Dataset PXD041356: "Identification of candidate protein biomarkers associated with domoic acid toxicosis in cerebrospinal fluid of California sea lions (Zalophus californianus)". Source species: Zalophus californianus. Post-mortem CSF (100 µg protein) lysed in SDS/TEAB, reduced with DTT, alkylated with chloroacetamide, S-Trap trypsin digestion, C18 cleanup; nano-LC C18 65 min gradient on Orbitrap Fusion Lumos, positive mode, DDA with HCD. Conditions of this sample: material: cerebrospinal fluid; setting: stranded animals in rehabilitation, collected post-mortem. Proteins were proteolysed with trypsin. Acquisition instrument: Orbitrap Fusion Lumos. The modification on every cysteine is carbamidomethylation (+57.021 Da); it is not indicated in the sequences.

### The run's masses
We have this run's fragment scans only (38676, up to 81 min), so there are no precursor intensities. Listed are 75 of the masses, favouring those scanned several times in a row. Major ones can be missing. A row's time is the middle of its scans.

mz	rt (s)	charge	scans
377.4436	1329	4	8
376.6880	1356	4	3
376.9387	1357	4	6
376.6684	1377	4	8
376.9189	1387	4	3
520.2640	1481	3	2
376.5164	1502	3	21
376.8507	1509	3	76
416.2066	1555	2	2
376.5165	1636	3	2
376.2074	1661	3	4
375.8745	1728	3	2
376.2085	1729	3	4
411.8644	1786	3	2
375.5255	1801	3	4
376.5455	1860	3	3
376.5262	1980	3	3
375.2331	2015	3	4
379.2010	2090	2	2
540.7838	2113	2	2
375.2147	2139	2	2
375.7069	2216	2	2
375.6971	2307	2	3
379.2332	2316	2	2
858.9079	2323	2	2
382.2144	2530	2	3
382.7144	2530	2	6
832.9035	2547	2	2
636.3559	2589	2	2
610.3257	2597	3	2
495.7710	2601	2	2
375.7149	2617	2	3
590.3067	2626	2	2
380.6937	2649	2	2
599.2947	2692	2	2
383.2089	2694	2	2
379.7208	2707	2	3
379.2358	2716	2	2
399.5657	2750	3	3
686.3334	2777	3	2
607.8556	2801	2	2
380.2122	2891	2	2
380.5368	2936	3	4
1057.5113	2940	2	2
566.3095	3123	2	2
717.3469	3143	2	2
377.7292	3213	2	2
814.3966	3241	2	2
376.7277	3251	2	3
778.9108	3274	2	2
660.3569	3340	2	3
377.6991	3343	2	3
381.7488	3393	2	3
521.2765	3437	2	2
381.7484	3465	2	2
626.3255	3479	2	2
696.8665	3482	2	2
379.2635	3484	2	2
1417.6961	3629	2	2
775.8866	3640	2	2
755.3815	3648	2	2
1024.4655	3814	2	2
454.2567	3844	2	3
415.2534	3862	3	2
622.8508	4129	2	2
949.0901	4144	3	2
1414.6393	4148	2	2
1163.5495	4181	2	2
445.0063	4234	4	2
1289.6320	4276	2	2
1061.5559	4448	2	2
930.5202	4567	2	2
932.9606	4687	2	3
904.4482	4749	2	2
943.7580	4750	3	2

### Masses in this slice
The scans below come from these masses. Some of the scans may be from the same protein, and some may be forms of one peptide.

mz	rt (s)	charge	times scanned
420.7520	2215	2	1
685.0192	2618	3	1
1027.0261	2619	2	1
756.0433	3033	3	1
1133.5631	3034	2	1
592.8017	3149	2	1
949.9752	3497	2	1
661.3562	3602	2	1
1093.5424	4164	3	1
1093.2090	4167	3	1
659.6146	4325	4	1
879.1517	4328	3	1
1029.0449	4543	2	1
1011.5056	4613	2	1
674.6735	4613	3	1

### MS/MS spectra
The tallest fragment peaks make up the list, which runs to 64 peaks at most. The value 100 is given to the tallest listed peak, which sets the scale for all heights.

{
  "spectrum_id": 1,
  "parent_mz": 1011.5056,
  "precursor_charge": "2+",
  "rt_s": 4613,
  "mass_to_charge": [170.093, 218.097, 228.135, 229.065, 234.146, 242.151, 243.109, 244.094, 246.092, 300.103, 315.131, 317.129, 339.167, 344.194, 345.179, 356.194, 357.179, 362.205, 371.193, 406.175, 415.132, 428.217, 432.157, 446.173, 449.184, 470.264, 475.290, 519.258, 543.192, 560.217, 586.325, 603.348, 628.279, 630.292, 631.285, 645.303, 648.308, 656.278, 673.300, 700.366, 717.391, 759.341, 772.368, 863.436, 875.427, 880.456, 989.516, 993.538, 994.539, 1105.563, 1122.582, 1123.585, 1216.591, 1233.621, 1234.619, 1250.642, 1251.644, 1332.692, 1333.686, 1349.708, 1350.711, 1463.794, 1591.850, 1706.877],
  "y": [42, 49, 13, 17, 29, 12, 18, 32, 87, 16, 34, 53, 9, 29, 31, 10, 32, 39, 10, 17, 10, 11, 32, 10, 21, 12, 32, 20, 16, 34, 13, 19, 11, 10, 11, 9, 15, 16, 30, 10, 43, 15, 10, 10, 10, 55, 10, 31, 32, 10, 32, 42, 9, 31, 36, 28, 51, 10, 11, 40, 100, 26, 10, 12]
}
Proposed peptides:
1. NMADQIVQEIYNQIQSK, 99%
From: Transketolase (TKT, A0A6J2C4K6)
Fragment ions:
218.10 a2
228.14 VQ internal
229.07 b2-NH3
234.15 y2
242.15 QI internal
243.11 NQ internal
244.09 DQ internal
246.09 b2
300.10 b3-NH3
315.13 ADQ internal
317.13 b3
344.19 y3-H2O
345.18 y3-NH3
356.19 NQI internal
357.18 DQI internal
362.21 y3
371.19 QEI internal
406.18 YNQ internal
415.13 b4-NH3
428.22 ADQI internal
432.16 b4
446.17 MADQ internal
470.26 IVQE internal
475.29 y4
519.26 IYNQ internal
543.19 b5-NH3
560.22 b5
586.33 y5-NH3
603.35 y5
645.30 a6
656.28 b6-NH3
673.30 b6
700.37 y6-NH3
717.39 y6
772.37 b7
863.44 y7-NH3
880.46 y7
993.54 y8
994.54 y8 13C
1105.56 y9-NH3
1122.58 y9
1123.59 y9 13C
1233.62 y10-NH3
1234.62 y10-NH3 13C
1250.64 y10
1332.69 y11-NH3
1333.69 y11-NH3 13C
1349.71 y11

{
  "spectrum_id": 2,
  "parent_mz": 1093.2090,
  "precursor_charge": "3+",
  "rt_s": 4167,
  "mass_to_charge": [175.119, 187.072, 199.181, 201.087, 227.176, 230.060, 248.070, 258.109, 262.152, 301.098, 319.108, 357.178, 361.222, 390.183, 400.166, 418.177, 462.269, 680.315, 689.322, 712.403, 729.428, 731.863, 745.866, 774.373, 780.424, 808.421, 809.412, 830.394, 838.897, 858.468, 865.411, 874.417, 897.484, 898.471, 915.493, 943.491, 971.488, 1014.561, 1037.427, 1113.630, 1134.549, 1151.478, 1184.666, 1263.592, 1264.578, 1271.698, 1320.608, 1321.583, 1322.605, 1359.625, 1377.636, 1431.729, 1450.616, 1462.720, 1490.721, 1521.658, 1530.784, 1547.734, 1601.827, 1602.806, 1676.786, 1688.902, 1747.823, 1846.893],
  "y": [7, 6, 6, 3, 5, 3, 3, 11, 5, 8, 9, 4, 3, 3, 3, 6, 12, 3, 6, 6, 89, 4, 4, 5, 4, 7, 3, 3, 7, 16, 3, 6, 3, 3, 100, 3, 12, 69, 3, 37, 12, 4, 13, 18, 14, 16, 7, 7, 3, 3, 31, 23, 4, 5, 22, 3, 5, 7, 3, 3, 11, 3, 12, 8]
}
Proposed peptides:
1. ILTVEDHYYEGGIGEAVCSAVVGEPGITVSR, 99%
From: Transketolase (TKT, A0A6J2C4K6)
Fragment ions:
175.12 y1
187.07 EG internal
199.18 a2
201.09 EA internal
227.18 b2
230.06 CS-H2O internal
248.07 CS internal
258.11 GEA internal
262.15 y2
301.10 CSA-H2O internal
319.11 CSA internal
357.18 EGGI internal
361.22 y3
418.18 AVCS internal
462.27 y4
680.32 b12-H2O²⁺
689.32 b12²⁺
712.40 y7-NH3
729.43 y7
745.87 b13²⁺
774.37 b14²⁺
780.42 a7
808.42 b7
838.90 b15²⁺
858.47 y8
865.41 b16-H2O²⁺
874.42 b16²⁺
897.48 y9-H2O
898.47 y9-NH3
915.49 y9
943.49 a8
971.49 b8
1014.56 y10
1113.63 y11
1134.55 b9
1184.67 y12
1263.59 b10
1271.70 y13
1320.61 b11
1359.63 b12-H2O
1377.64 b12
1431.73 y14
1462.72 a13
1490.72 b13
1547.73 b14
1601.83 y16
1676.79 b15
1747.82 b16
1846.89 b17

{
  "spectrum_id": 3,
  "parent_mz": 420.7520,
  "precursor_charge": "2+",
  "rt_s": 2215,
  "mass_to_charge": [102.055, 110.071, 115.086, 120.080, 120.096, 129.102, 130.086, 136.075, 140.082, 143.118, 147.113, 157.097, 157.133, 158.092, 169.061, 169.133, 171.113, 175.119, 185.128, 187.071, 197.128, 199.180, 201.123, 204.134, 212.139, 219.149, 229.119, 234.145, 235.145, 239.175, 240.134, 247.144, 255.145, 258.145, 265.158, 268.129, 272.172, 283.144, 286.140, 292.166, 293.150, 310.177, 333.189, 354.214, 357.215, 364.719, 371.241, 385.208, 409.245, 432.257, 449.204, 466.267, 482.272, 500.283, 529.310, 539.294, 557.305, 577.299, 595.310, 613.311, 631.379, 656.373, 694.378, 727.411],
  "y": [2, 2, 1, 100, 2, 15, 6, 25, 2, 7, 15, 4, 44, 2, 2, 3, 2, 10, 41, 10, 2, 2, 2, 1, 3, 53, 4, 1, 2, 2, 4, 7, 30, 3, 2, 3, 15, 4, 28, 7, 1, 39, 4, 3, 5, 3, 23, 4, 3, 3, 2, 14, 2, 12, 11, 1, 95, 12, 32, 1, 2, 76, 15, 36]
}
Proposed peptides:
1. LAVGEVPR, 99%
From: Transketolase (TKT, A0A6J2C4K6)
Fragment ions:
102.06 Imm-E
129.10 VG-CO internal
143.12 AV-CO internal
157.10 VG internal
157.13 a2
158.09 y1-NH3
169.06 GE-H2O internal
169.13 VP-CO internal
171.11 AV internal
175.12 y1
185.13 b2
187.07 GE internal
197.13 VP internal
201.12 EV-CO internal
229.12 EV internal
255.15 y2-NH3
268.13 VGE-H2O internal
272.17 y2
286.14 VGE internal
354.21 y3-NH3
371.24 y3
385.21 VGEV internal
482.27 y4-H2O
500.28 y4
539.29 y5-H2O
557.31 y5
656.37 y6
727.41 y7
Probably mixed in: FVEGVYK, 2+, precursor 421.23. Ions: y1 147.11, b2 247.14, y2 310.18, y3 409.25, y4 466.27, y5 595.31, y6 694.38

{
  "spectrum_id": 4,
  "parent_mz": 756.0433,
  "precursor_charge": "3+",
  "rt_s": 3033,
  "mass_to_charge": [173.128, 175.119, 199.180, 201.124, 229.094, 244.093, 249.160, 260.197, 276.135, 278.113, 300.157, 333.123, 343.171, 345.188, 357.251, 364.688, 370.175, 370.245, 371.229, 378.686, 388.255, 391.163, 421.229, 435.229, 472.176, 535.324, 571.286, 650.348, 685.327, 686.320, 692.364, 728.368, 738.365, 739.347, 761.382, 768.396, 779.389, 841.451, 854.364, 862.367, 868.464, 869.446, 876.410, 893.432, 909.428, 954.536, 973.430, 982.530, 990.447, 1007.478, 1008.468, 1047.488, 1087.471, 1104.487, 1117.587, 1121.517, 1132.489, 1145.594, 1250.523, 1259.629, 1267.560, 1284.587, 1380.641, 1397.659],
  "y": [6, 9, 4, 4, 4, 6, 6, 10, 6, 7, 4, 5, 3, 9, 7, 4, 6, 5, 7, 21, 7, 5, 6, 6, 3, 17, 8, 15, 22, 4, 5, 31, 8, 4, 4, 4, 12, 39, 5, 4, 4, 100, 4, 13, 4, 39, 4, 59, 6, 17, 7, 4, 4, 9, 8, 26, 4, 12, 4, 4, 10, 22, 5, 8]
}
Proposed peptides:
1. TSRPENAIIYNNNEDFQIK, 99%
From: Transketolase (TKT, A0A6J2C4K6)
Fragment ions:
229.09 NN internal
244.09 EN internal
260.20 y2
276.14 FQ internal
278.11 YN internal
343.17 b6²⁺
345.19 b3
370.18 b7-NH3²⁺
370.25 y3-H2O
371.23 y3-NH3
378.69 b7²⁺
388.26 y3
391.16 DFQ internal
435.23 b8²⁺
472.18 NNNE internal
535.32 y4
571.29 b5
650.35 y5
685.33 b6
739.35 b7-NH3
761.38 y6-H2O
779.39 y6
841.45 a8
869.45 b8
876.41 y7-NH3
893.43 y7
954.54 a9
982.53 b9
990.45 y8-NH3
1007.48 y8
1104.49 y9-NH3
1121.52 y9
1145.59 b10
1259.63 b11
1267.56 y10-NH3
1284.59 y10
1380.64 y11-NH3
1397.66 y11

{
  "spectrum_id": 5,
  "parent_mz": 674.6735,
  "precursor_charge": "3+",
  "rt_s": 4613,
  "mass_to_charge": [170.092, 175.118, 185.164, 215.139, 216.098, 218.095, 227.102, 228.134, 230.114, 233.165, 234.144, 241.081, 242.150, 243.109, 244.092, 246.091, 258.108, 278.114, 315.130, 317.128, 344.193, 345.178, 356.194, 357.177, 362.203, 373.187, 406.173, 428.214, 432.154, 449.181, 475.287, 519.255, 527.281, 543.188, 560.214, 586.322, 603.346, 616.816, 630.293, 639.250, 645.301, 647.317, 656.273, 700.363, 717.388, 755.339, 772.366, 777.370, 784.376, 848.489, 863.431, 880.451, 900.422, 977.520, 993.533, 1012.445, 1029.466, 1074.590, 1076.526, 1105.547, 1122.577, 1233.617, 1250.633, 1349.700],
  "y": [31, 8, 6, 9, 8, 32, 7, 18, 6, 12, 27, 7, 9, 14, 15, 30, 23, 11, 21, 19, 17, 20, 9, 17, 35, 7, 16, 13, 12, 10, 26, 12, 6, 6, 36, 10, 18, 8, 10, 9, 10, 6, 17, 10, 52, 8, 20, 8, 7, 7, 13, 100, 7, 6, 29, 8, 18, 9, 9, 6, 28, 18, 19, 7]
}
Same neutral mass as scan 1, at another charge and at about the same time. Recurring here: that scan's y4, y5, y6, y7, y8, y9, y10 and y11.
Proposed peptides:
1. NMADQIVQEIYNQIQSK, 99%
From: Transketolase (TKT, A0A6J2C4K6)
Fragment ions:
216.10 QS internal
218.10 a2
228.13 VQ internal
230.11 QE-CO internal
234.14 y2
242.15 QI internal
243.11 NQ internal
244.09 DQ internal
246.09 b2
258.11 QE internal
278.11 YN internal
315.13 ADQ internal
317.13 b3
344.19 y3-H2O
345.18 y3-NH3
356.19 NQI internal
357.18 DQI internal
362.20 y3
406.17 YNQ internal
428.21 ADQI internal
432.15 b4
475.29 y4
519.26 IYNQ internal
543.19 b5-NH3
560.21 b5
586.32 y5-NH3
603.35 y5
616.82 y10-H2O²⁺
656.27 b6-NH3
700.36 y6-NH3
717.39 y6
755.34 b7-NH3
772.37 b7
863.43 y7-NH3
880.45 y7
900.42 b8
993.53 y8
1012.45 b9-NH3
1029.47 b9
1105.55 y9-NH3
1122.58 y9
1233.62 y10-NH3
1250.63 y10
1349.70 y11

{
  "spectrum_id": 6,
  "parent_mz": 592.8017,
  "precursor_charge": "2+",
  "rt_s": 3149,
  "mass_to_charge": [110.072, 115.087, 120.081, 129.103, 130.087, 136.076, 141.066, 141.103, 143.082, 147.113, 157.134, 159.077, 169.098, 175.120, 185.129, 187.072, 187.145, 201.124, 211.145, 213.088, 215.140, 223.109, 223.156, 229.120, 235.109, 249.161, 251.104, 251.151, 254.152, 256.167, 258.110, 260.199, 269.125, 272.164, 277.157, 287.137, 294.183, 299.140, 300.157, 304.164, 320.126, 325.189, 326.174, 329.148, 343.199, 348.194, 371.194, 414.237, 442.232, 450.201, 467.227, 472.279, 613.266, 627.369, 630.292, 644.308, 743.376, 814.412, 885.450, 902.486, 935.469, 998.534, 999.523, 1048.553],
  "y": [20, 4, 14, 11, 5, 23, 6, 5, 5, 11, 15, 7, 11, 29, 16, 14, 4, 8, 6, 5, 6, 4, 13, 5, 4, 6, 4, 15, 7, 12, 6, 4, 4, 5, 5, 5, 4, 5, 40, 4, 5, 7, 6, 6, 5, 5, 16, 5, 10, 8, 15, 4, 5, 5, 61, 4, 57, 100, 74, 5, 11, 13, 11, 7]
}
Proposed peptides:
1. ADLAAIYYER, 99%
From: glycerophosphocholine cholinephosphodiesterase (ENPP6, A0A6J2DNG8)
Fragment ions:
115.09 AA-CO internal
136.08 Imm-Y
143.08 AA internal
157.13 LA-CO internal
159.08 a2
175.12 y1
185.13 LA internal
187.07 b2
201.12 DL-CO internal
229.12 DL internal
249.16 IY-CO internal
256.17 LAA internal
272.16 a3
277.16 IY internal
287.14 y2-NH3
300.16 b3
304.16 y2
343.20 a4
348.19 AIY internal
371.19 b4
414.24 a5
442.23 b5
450.20 y3-NH3
467.23 y3
613.27 y4-NH3
630.29 y4
743.38 y5
814.41 y6
885.45 y7
998.53 y8

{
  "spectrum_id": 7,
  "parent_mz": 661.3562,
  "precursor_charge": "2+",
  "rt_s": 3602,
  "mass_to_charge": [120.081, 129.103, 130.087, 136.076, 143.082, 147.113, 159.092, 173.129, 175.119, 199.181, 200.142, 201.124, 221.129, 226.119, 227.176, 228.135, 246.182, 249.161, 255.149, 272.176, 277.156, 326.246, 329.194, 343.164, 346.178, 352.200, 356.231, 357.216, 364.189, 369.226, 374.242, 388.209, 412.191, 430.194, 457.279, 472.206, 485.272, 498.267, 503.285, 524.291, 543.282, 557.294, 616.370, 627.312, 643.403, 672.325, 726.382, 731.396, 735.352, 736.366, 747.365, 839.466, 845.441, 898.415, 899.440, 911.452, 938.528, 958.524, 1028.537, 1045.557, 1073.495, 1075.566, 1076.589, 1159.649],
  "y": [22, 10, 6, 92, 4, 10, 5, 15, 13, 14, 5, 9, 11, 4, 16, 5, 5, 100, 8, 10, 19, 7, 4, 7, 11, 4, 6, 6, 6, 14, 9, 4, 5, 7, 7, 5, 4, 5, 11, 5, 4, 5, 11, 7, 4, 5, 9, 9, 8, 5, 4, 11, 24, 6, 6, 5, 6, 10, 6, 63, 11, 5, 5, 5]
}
Proposed peptides:
1. YISLNDLEQVK, 99%
From: glycerophosphocholine cholinephosphodiesterase (ENPP6, A0A6J2DNG8)
Fragment ions:
129.10 y1-H2O
130.09 y1-NH3
136.08 Imm-Y
147.11 y1
173.13 IS-CO internal
200.14 LN-CO internal
201.12 IS internal
228.14 LN internal
246.18 y2
249.16 a2
277.16 b2
343.16 LND internal
346.18 b3-H2O
356.23 y3-H2O
357.22 y3-NH3
364.19 b3
374.24 y3
430.19 SLND internal
472.21 NDLE internal
485.27 y4-H2O
503.29 y4
616.37 y5
731.40 y6
845.44 y7
958.52 y8
1028.54 y9-NH3
1045.56 y9
Probably mixed in: CTANNFLGSTTHDFHVIVEEPPR, 4+, precursor 661.07. Ions: y1 175.12, y2 272.18, y3 369.23, y4 498.27, y5 627.31, y6 726.38, y7 839.47

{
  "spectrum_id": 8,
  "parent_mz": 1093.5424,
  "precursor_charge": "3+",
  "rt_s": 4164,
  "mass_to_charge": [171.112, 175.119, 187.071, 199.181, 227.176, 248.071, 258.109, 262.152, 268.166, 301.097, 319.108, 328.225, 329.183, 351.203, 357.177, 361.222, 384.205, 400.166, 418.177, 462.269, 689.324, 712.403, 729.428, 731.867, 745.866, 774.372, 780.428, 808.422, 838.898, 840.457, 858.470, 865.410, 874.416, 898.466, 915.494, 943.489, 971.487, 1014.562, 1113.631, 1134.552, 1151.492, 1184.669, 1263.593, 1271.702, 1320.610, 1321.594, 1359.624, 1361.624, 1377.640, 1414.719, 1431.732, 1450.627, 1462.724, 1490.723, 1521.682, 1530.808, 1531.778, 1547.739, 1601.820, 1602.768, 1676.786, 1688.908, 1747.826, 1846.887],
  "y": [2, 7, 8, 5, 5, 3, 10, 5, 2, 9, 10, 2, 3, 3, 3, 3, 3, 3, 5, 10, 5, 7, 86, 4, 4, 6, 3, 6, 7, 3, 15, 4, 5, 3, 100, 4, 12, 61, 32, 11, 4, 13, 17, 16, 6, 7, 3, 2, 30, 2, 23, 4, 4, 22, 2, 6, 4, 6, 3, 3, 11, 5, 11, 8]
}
Proposed peptides:
1. ILTVEDHYYEGGIGEAVCSAVVGEPGITVSR as its M+1 isotope, 99%
From: Transketolase (TKT, A0A6J2C4K6)
Fragment ions:
171.11 GI internal
175.12 y1
187.07 EG internal
199.18 a2
227.18 b2
248.07 CS internal
258.11 GEA internal
262.15 y2
268.17 PGI internal
301.10 CSA-H2O internal
319.11 CSA internal
328.23 b3
357.18 EGGI internal
361.22 y3
418.18 AVCS internal
462.27 y4
689.32 b12²⁺
712.40 y7-NH3
729.43 y7
745.87 b13²⁺
774.37 b14²⁺
780.43 a7
808.42 b7
838.90 b15²⁺
840.46 y8-H2O
858.47 y8
865.41 b16-H2O²⁺
874.42 b16²⁺
898.47 y9-NH3
915.49 y9
943.49 a8
971.49 b8
1014.56 y10
1113.63 y11
1134.55 b9
1184.67 y12
1263.59 b10
1271.70 y13
1320.61 b11
1359.62 b12-H2O
1377.64 b12
1431.73 y14
1462.72 a13
1490.72 b13
1530.81 y15
1547.74 b14
1676.79 b15
1747.83 b16
1846.89 b17

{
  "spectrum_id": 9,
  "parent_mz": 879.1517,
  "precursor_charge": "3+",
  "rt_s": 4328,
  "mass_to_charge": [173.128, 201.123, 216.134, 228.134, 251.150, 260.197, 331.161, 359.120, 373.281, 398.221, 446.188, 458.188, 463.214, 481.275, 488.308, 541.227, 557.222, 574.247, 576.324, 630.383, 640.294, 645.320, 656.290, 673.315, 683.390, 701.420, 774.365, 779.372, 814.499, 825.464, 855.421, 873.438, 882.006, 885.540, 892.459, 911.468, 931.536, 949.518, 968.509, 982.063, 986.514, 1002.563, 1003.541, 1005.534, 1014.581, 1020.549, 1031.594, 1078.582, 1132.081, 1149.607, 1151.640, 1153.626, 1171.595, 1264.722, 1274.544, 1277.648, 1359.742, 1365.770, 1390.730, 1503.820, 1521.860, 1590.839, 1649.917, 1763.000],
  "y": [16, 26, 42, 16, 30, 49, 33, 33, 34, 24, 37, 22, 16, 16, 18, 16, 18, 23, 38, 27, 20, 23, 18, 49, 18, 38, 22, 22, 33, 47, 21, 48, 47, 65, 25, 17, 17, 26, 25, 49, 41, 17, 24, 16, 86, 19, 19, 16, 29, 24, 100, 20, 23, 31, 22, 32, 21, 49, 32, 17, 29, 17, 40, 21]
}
Proposed peptides:
1. SKDDQVTVIGAGVTLHEALAAADLLK, 99%
From: Transketolase (TKT, A0A6J2C4K6)
Fragment ions:
173.13 VT-CO internal
201.12 VT internal
216.13 b2
228.13 QV internal
251.15 LH internal
260.20 y2
331.16 b3
359.12 DDQ internal
373.28 y3
446.19 b4
458.19 DDQV internal
488.31 y4
557.22 b5-NH3
574.25 b5
576.32 y11²⁺
630.38 y6
645.32 a6
656.29 b6-NH3
673.32 b6
683.39 y13²⁺
701.42 y7
774.37 b7
814.50 y8
825.46 y17²⁺
855.42 b8-H2O
873.44 b8
882.01 y18²⁺
885.54 y9
911.47 b18²⁺
931.54 y19²⁺
968.51 b9-H2O
982.06 y20²⁺
986.51 b9
1014.58 y10
1031.59 y21²⁺
1132.08 b23²⁺
1151.64 y11
1171.60 b12
1264.72 y12
1365.77 y13
1521.86 y15
1649.92 y17
1763.00 y18

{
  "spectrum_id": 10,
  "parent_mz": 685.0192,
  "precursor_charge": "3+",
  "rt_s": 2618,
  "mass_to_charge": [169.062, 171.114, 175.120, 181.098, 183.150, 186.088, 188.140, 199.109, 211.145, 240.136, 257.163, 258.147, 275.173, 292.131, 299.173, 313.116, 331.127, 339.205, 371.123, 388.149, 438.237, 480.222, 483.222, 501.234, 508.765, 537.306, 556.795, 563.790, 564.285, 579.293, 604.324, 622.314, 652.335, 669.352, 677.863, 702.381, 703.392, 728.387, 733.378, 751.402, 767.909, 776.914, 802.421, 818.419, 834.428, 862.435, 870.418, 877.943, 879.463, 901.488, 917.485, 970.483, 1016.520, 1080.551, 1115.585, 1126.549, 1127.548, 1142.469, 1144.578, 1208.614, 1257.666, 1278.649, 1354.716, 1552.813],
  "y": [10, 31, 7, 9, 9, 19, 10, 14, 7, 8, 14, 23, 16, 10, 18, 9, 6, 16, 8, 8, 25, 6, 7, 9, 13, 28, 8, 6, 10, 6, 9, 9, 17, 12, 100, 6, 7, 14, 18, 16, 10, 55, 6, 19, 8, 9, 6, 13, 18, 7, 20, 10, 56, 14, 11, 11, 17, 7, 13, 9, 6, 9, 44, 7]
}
Proposed peptides:
1. LGQSDPTPLQHQVDVYQK, 99%
From: Transketolase (TKT, A0A6J2C4K6)
Fragment ions:
171.11 b2
181.10 PT-H2O internal
183.15 PL-CO internal
186.09 GQ internal
199.11 PT internal
211.15 PL internal
257.16 y2-H2O
258.15 y2-NH3
275.17 y2
292.13 YQ internal
299.17 b3
313.12 QSD-H2O internal
331.13 QSD internal
339.21 PLQ internal
388.15 GQSD internal
438.24 y3
480.22 HQVD internal
483.22 b5-H2O
501.23 b5
508.77 y8²⁺
537.31 y4
563.79 y9-H2O²⁺
564.29 y9-NH3²⁺
604.32 PLQHQ internal
652.34 y5
669.35 y11-NH3²⁺
677.86 y11²⁺
703.39 PLQHQV internal
728.39 y12²⁺
751.40 y6
767.91 y13-H2O²⁺
776.91 y13²⁺
834.43 y14²⁺
862.44 y7-NH3
877.94 y15²⁺
879.46 y7
970.48 y17²⁺
1016.52 y8
1127.55 y9-NH3
1144.58 y9
1257.67 y10
1354.72 y11
1552.81 y13

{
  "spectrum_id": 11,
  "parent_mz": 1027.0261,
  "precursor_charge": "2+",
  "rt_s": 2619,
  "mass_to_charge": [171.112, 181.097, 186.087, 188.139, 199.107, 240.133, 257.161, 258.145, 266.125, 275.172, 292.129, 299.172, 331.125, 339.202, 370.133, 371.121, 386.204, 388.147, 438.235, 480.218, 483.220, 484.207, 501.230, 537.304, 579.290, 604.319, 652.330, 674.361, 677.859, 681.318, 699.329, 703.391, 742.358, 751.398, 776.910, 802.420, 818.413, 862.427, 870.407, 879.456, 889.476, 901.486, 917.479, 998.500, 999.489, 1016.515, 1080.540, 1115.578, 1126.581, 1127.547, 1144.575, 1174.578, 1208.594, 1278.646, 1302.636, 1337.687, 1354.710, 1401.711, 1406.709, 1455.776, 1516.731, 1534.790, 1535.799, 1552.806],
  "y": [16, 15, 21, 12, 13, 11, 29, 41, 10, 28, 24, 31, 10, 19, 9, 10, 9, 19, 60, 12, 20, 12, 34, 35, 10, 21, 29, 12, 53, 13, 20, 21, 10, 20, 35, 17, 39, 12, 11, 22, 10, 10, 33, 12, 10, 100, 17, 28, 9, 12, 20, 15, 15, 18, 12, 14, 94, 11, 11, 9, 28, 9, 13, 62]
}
Same neutral mass as scan 10, at another charge and at about the same time. The peaks in common include that scan's y6, y7, y8, y9, y11, y11²⁺, y13 and y13²⁺.
Proposed peptides:
1. LGQSDPTPLQHQVDVYQK, 99%
From: Transketolase (TKT, A0A6J2C4K6)
Fragment ions:
171.11 b2
181.10 PT-H2O internal
186.09 GQ internal
199.11 PT internal
257.16 y2-H2O
258.15 y2-NH3
266.13 QH internal
275.17 y2
292.13 YQ internal
299.17 b3
331.13 QSD internal
339.20 PLQ internal
386.20 b4
388.15 GQSD internal
438.24 y3
480.22 HQVD internal
483.22 b5-H2O
484.21 b5-NH3
501.23 b5
537.30 y4
604.32 PLQHQ internal
652.33 y5
674.36 PTPLQH internal
677.86 y11²⁺
681.32 b7-H2O
699.33 b7
703.39 PLQHQV internal
751.40 y6
776.91 y13²⁺
862.43 y7-NH3
879.46 y7
998.50 y8-H2O
999.49 y8-NH3
1016.52 y8
1127.55 y9-NH3
1144.58 y9
1174.58 b11
1302.64 b12
1337.69 y11-NH3
1354.71 y11
1401.71 b13
1516.73 b14
1534.79 y13-H2O
1535.80 y13-H2O 13C
1552.81 y13

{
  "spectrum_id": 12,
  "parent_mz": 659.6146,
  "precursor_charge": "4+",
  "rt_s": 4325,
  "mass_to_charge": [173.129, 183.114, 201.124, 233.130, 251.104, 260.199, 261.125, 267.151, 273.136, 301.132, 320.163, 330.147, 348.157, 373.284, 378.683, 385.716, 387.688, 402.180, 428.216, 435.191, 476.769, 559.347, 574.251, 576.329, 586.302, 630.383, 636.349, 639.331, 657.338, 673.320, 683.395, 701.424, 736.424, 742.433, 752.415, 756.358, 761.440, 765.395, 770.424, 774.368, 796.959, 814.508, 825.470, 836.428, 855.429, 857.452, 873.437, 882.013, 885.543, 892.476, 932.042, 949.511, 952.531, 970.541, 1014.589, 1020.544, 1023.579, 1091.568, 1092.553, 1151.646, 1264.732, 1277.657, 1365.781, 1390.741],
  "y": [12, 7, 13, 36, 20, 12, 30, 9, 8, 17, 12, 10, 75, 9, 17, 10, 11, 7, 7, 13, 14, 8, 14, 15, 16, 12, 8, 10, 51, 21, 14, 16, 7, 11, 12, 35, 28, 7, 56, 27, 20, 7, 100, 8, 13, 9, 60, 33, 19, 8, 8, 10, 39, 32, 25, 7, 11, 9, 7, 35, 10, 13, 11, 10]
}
The same neutral mass as scan 9, in a different charge state and at about the same time. Recurring here: that scan's y10, y11, y11²⁺, y12, y13, y13²⁺, y17²⁺ and y18²⁺.
Proposed peptides:
1. SKDDQVTVIGAGVTLHEALAAADLLK, 99%
From: Transketolase (TKT, A0A6J2C4K6)
Fragment ions:
173.13 VT-CO internal
183.11 VT-H2O internal
201.12 VT internal
260.20 y2
373.28 y3
378.68 b7-H2O²⁺
387.69 b7²⁺
428.22 b8-H2O²⁺
559.35 y5
574.25 b5
576.33 y11²⁺
586.30 b12²⁺
630.38 y6
673.32 b6
683.40 y13²⁺
701.42 y7
756.36 b7-H2O
761.44 y15²⁺
774.37 b7
796.96 y16²⁺
814.51 y8
825.47 y17²⁺
855.43 b8-H2O
873.44 b8
882.01 y18²⁺
885.54 y9
1014.59 y10
1151.65 y11
1264.73 y12
1365.78 y13

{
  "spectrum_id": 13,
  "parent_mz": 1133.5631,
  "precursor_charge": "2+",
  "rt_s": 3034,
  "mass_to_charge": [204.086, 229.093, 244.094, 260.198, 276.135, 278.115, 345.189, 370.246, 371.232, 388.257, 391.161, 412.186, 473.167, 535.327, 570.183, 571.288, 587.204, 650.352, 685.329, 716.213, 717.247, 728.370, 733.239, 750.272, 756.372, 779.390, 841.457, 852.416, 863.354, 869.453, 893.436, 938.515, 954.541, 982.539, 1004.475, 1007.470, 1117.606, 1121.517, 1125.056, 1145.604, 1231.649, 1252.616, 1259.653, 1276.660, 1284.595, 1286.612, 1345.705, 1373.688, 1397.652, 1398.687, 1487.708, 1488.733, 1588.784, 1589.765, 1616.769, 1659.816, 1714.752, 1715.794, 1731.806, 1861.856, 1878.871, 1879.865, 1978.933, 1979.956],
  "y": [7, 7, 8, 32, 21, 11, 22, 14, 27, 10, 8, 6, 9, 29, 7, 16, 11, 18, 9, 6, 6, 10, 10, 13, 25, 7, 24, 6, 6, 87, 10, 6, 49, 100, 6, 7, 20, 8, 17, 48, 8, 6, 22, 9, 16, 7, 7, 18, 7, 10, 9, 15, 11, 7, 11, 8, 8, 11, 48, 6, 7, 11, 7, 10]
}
Same neutral mass as scan 4, at another charge and at about the same time. The peaks in common include scan 4's y4, y5, y6, y7, y8, y9, y10 and y11.
Proposed peptides:
1. TSRPENAIIYNNNEDFQIK, 99%
From: Transketolase (TKT, A0A6J2C4K6)
Fragment ions:
229.09 NN internal
244.09 EN internal
260.20 y2
276.14 FQ internal
278.12 YN internal
345.19 b3
370.25 y3-H2O
371.23 y3-NH3
388.26 y3
391.16 DFQ internal
412.19 PENA internal
473.17 NNED internal
535.33 y4
571.29 b5
650.35 y5
685.33 b6
728.37 a7
756.37 b7
779.39 y6
841.46 a8
852.42 b8-NH3
869.45 b8
893.44 y7
954.54 a9
982.54 b9
1007.47 y8
1117.61 a10
1121.52 y9
1125.06 precursor-NH3²⁺
1145.60 b10
1231.65 a11
1259.65 b11
1284.60 y10
1373.69 b12
1397.65 y11
1487.71 b13
1588.78 a14
1616.77 b14
1714.75 b15-NH3
1731.81 b15
1861.86 b16-NH3
1878.87 b16
1879.87 b16 13C

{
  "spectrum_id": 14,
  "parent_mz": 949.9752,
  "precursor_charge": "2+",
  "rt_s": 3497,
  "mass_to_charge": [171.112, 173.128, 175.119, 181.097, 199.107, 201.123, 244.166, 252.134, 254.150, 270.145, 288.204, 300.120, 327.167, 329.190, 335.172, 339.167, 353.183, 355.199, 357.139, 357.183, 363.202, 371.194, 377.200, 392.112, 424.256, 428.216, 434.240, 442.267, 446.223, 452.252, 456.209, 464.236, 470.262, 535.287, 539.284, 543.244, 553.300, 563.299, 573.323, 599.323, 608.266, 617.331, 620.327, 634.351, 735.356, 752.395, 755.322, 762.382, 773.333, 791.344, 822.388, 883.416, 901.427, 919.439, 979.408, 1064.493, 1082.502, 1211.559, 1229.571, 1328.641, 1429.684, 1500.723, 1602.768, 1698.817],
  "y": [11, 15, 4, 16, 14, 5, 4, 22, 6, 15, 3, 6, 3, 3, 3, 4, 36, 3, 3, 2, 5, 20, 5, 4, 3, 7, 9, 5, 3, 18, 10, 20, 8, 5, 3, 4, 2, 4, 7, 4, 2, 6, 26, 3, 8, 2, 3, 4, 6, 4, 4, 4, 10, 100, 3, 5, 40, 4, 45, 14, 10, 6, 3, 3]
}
Proposed peptides:
1. SIPTATVFYPSDGVSTEK, 99%
From: Transketolase (TKT, A0A6J2C4K6)
Fragment ions:
171.11 PT-CO internal
173.13 a2
181.10 PT-H2O internal
199.11 PT internal
201.12 b2
252.13 PTA-H2O internal
270.15 PTA internal
300.12 PSD internal
357.14 PSDG internal
371.19 PTAT internal
377.20 y3
442.27 a5
446.22 y4-H2O
452.25 b5-H2O
456.21 PSDGV internal
464.24 y4
470.26 b5
543.24 PSDGVS internal
553.30 b6-H2O
563.30 y5
617.33 PTATVF internal
620.33 y6
735.36 y7
822.39 y8
901.43 y9-H2O
919.44 y9
1064.49 y10-H2O
1082.50 y10
1211.56 y11-H2O
1229.57 y11
1328.64 y12
1429.68 y13
1500.72 y14
1698.82 y16

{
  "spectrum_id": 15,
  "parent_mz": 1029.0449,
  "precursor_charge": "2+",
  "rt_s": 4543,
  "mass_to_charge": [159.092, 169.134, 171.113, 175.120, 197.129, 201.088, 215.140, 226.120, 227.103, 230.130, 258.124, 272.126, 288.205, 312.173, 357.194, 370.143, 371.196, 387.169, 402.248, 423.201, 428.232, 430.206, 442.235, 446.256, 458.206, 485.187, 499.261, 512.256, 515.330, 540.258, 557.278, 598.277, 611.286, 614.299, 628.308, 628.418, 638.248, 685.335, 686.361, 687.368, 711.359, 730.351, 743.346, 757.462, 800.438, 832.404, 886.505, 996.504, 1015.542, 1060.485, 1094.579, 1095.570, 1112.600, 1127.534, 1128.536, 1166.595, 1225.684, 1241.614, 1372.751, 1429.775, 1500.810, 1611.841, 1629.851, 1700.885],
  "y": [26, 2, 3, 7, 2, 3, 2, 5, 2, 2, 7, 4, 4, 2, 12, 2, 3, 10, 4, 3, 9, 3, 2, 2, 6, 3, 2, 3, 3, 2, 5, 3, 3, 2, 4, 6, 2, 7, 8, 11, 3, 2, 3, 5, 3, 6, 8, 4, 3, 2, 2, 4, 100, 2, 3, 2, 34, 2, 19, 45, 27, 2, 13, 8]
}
Proposed peptides:
1. AVWAEAGFLPEEELLNLR, 99%
From: Transketolase (TKT, A0A6J2C4K6)
Fragment ions:
159.09 Imm-W
171.11 b2
175.12 y1
201.09 AE internal
227.10 PE internal
230.13 WA-CO internal
258.12 WA internal
272.13 AEA internal
288.21 y2
357.19 b3
387.17 WAE internal
402.25 y3
428.23 b4
458.21 WAEA internal
485.19 PEEE internal
515.33 y4
557.28 b5
598.28 PEEEL internal
628.31 b6
628.42 y5
685.34 b7
711.36 PEEELL internal
757.46 y6
832.40 b8
886.51 y7
1015.54 y8
1094.58 y9-H2O
1095.57 y9-NH3
1112.60 y9
1225.68 y10
1372.75 y11
1429.78 y12
1500.81 y13
1611.84 y14-H2O
1629.85 y14
1700.89 y15

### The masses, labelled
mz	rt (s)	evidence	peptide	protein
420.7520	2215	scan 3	LAVGEVPR	TKT
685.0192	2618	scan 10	LGQSDPTPLQHQVDVYQK	TKT
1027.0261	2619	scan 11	LGQSDPTPLQHQVDVYQK	TKT
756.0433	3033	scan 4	TSRPENAIIYNNNEDFQIK	TKT
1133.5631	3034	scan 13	TSRPENAIIYNNNEDFQIK	TKT
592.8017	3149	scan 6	ADLAAIYYER	ENPP6
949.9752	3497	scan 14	SIPTATVFYPSDGVSTEK	TKT
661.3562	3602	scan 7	YISLNDLEQVK	ENPP6
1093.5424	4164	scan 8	ILTVEDHYYEGGIGEAVCSAVVGEPGITVSR as its M+1 isotope	TKT
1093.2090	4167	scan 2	ILTVEDHYYEGGIGEAVCSAVVGEPGITVSR	TKT
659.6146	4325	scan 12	SKDDQVTVIGAGVTLHEALAAADLLK	TKT
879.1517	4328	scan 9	SKDDQVTVIGAGVTLHEALAAADLLK	TKT
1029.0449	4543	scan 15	AVWAEAGFLPEEELLNLR	TKT
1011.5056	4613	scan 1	NMADQIVQEIYNQIQSK	TKT
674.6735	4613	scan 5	NMADQIVQEIYNQIQSK	TKT

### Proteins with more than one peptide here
- Scans 1, 2, 3, 4, 5, 8, 9, 10, 11, 12, 13, 14 and 15: 8 peptides of Transketolase (TKT, A0A6J2C4K6). These scans cover residues 84-101, 187-204, 265-281, 439-456, 472-490, 498-523 and 556-594 of its 623 residues.
- Scans 6 and 7: 2 peptides of glycerophosphocholine cholinephosphodiesterase (ENPP6, A0A6J2DNG8). These scans cover residues 182-191 and 258-268 of its 440 residues.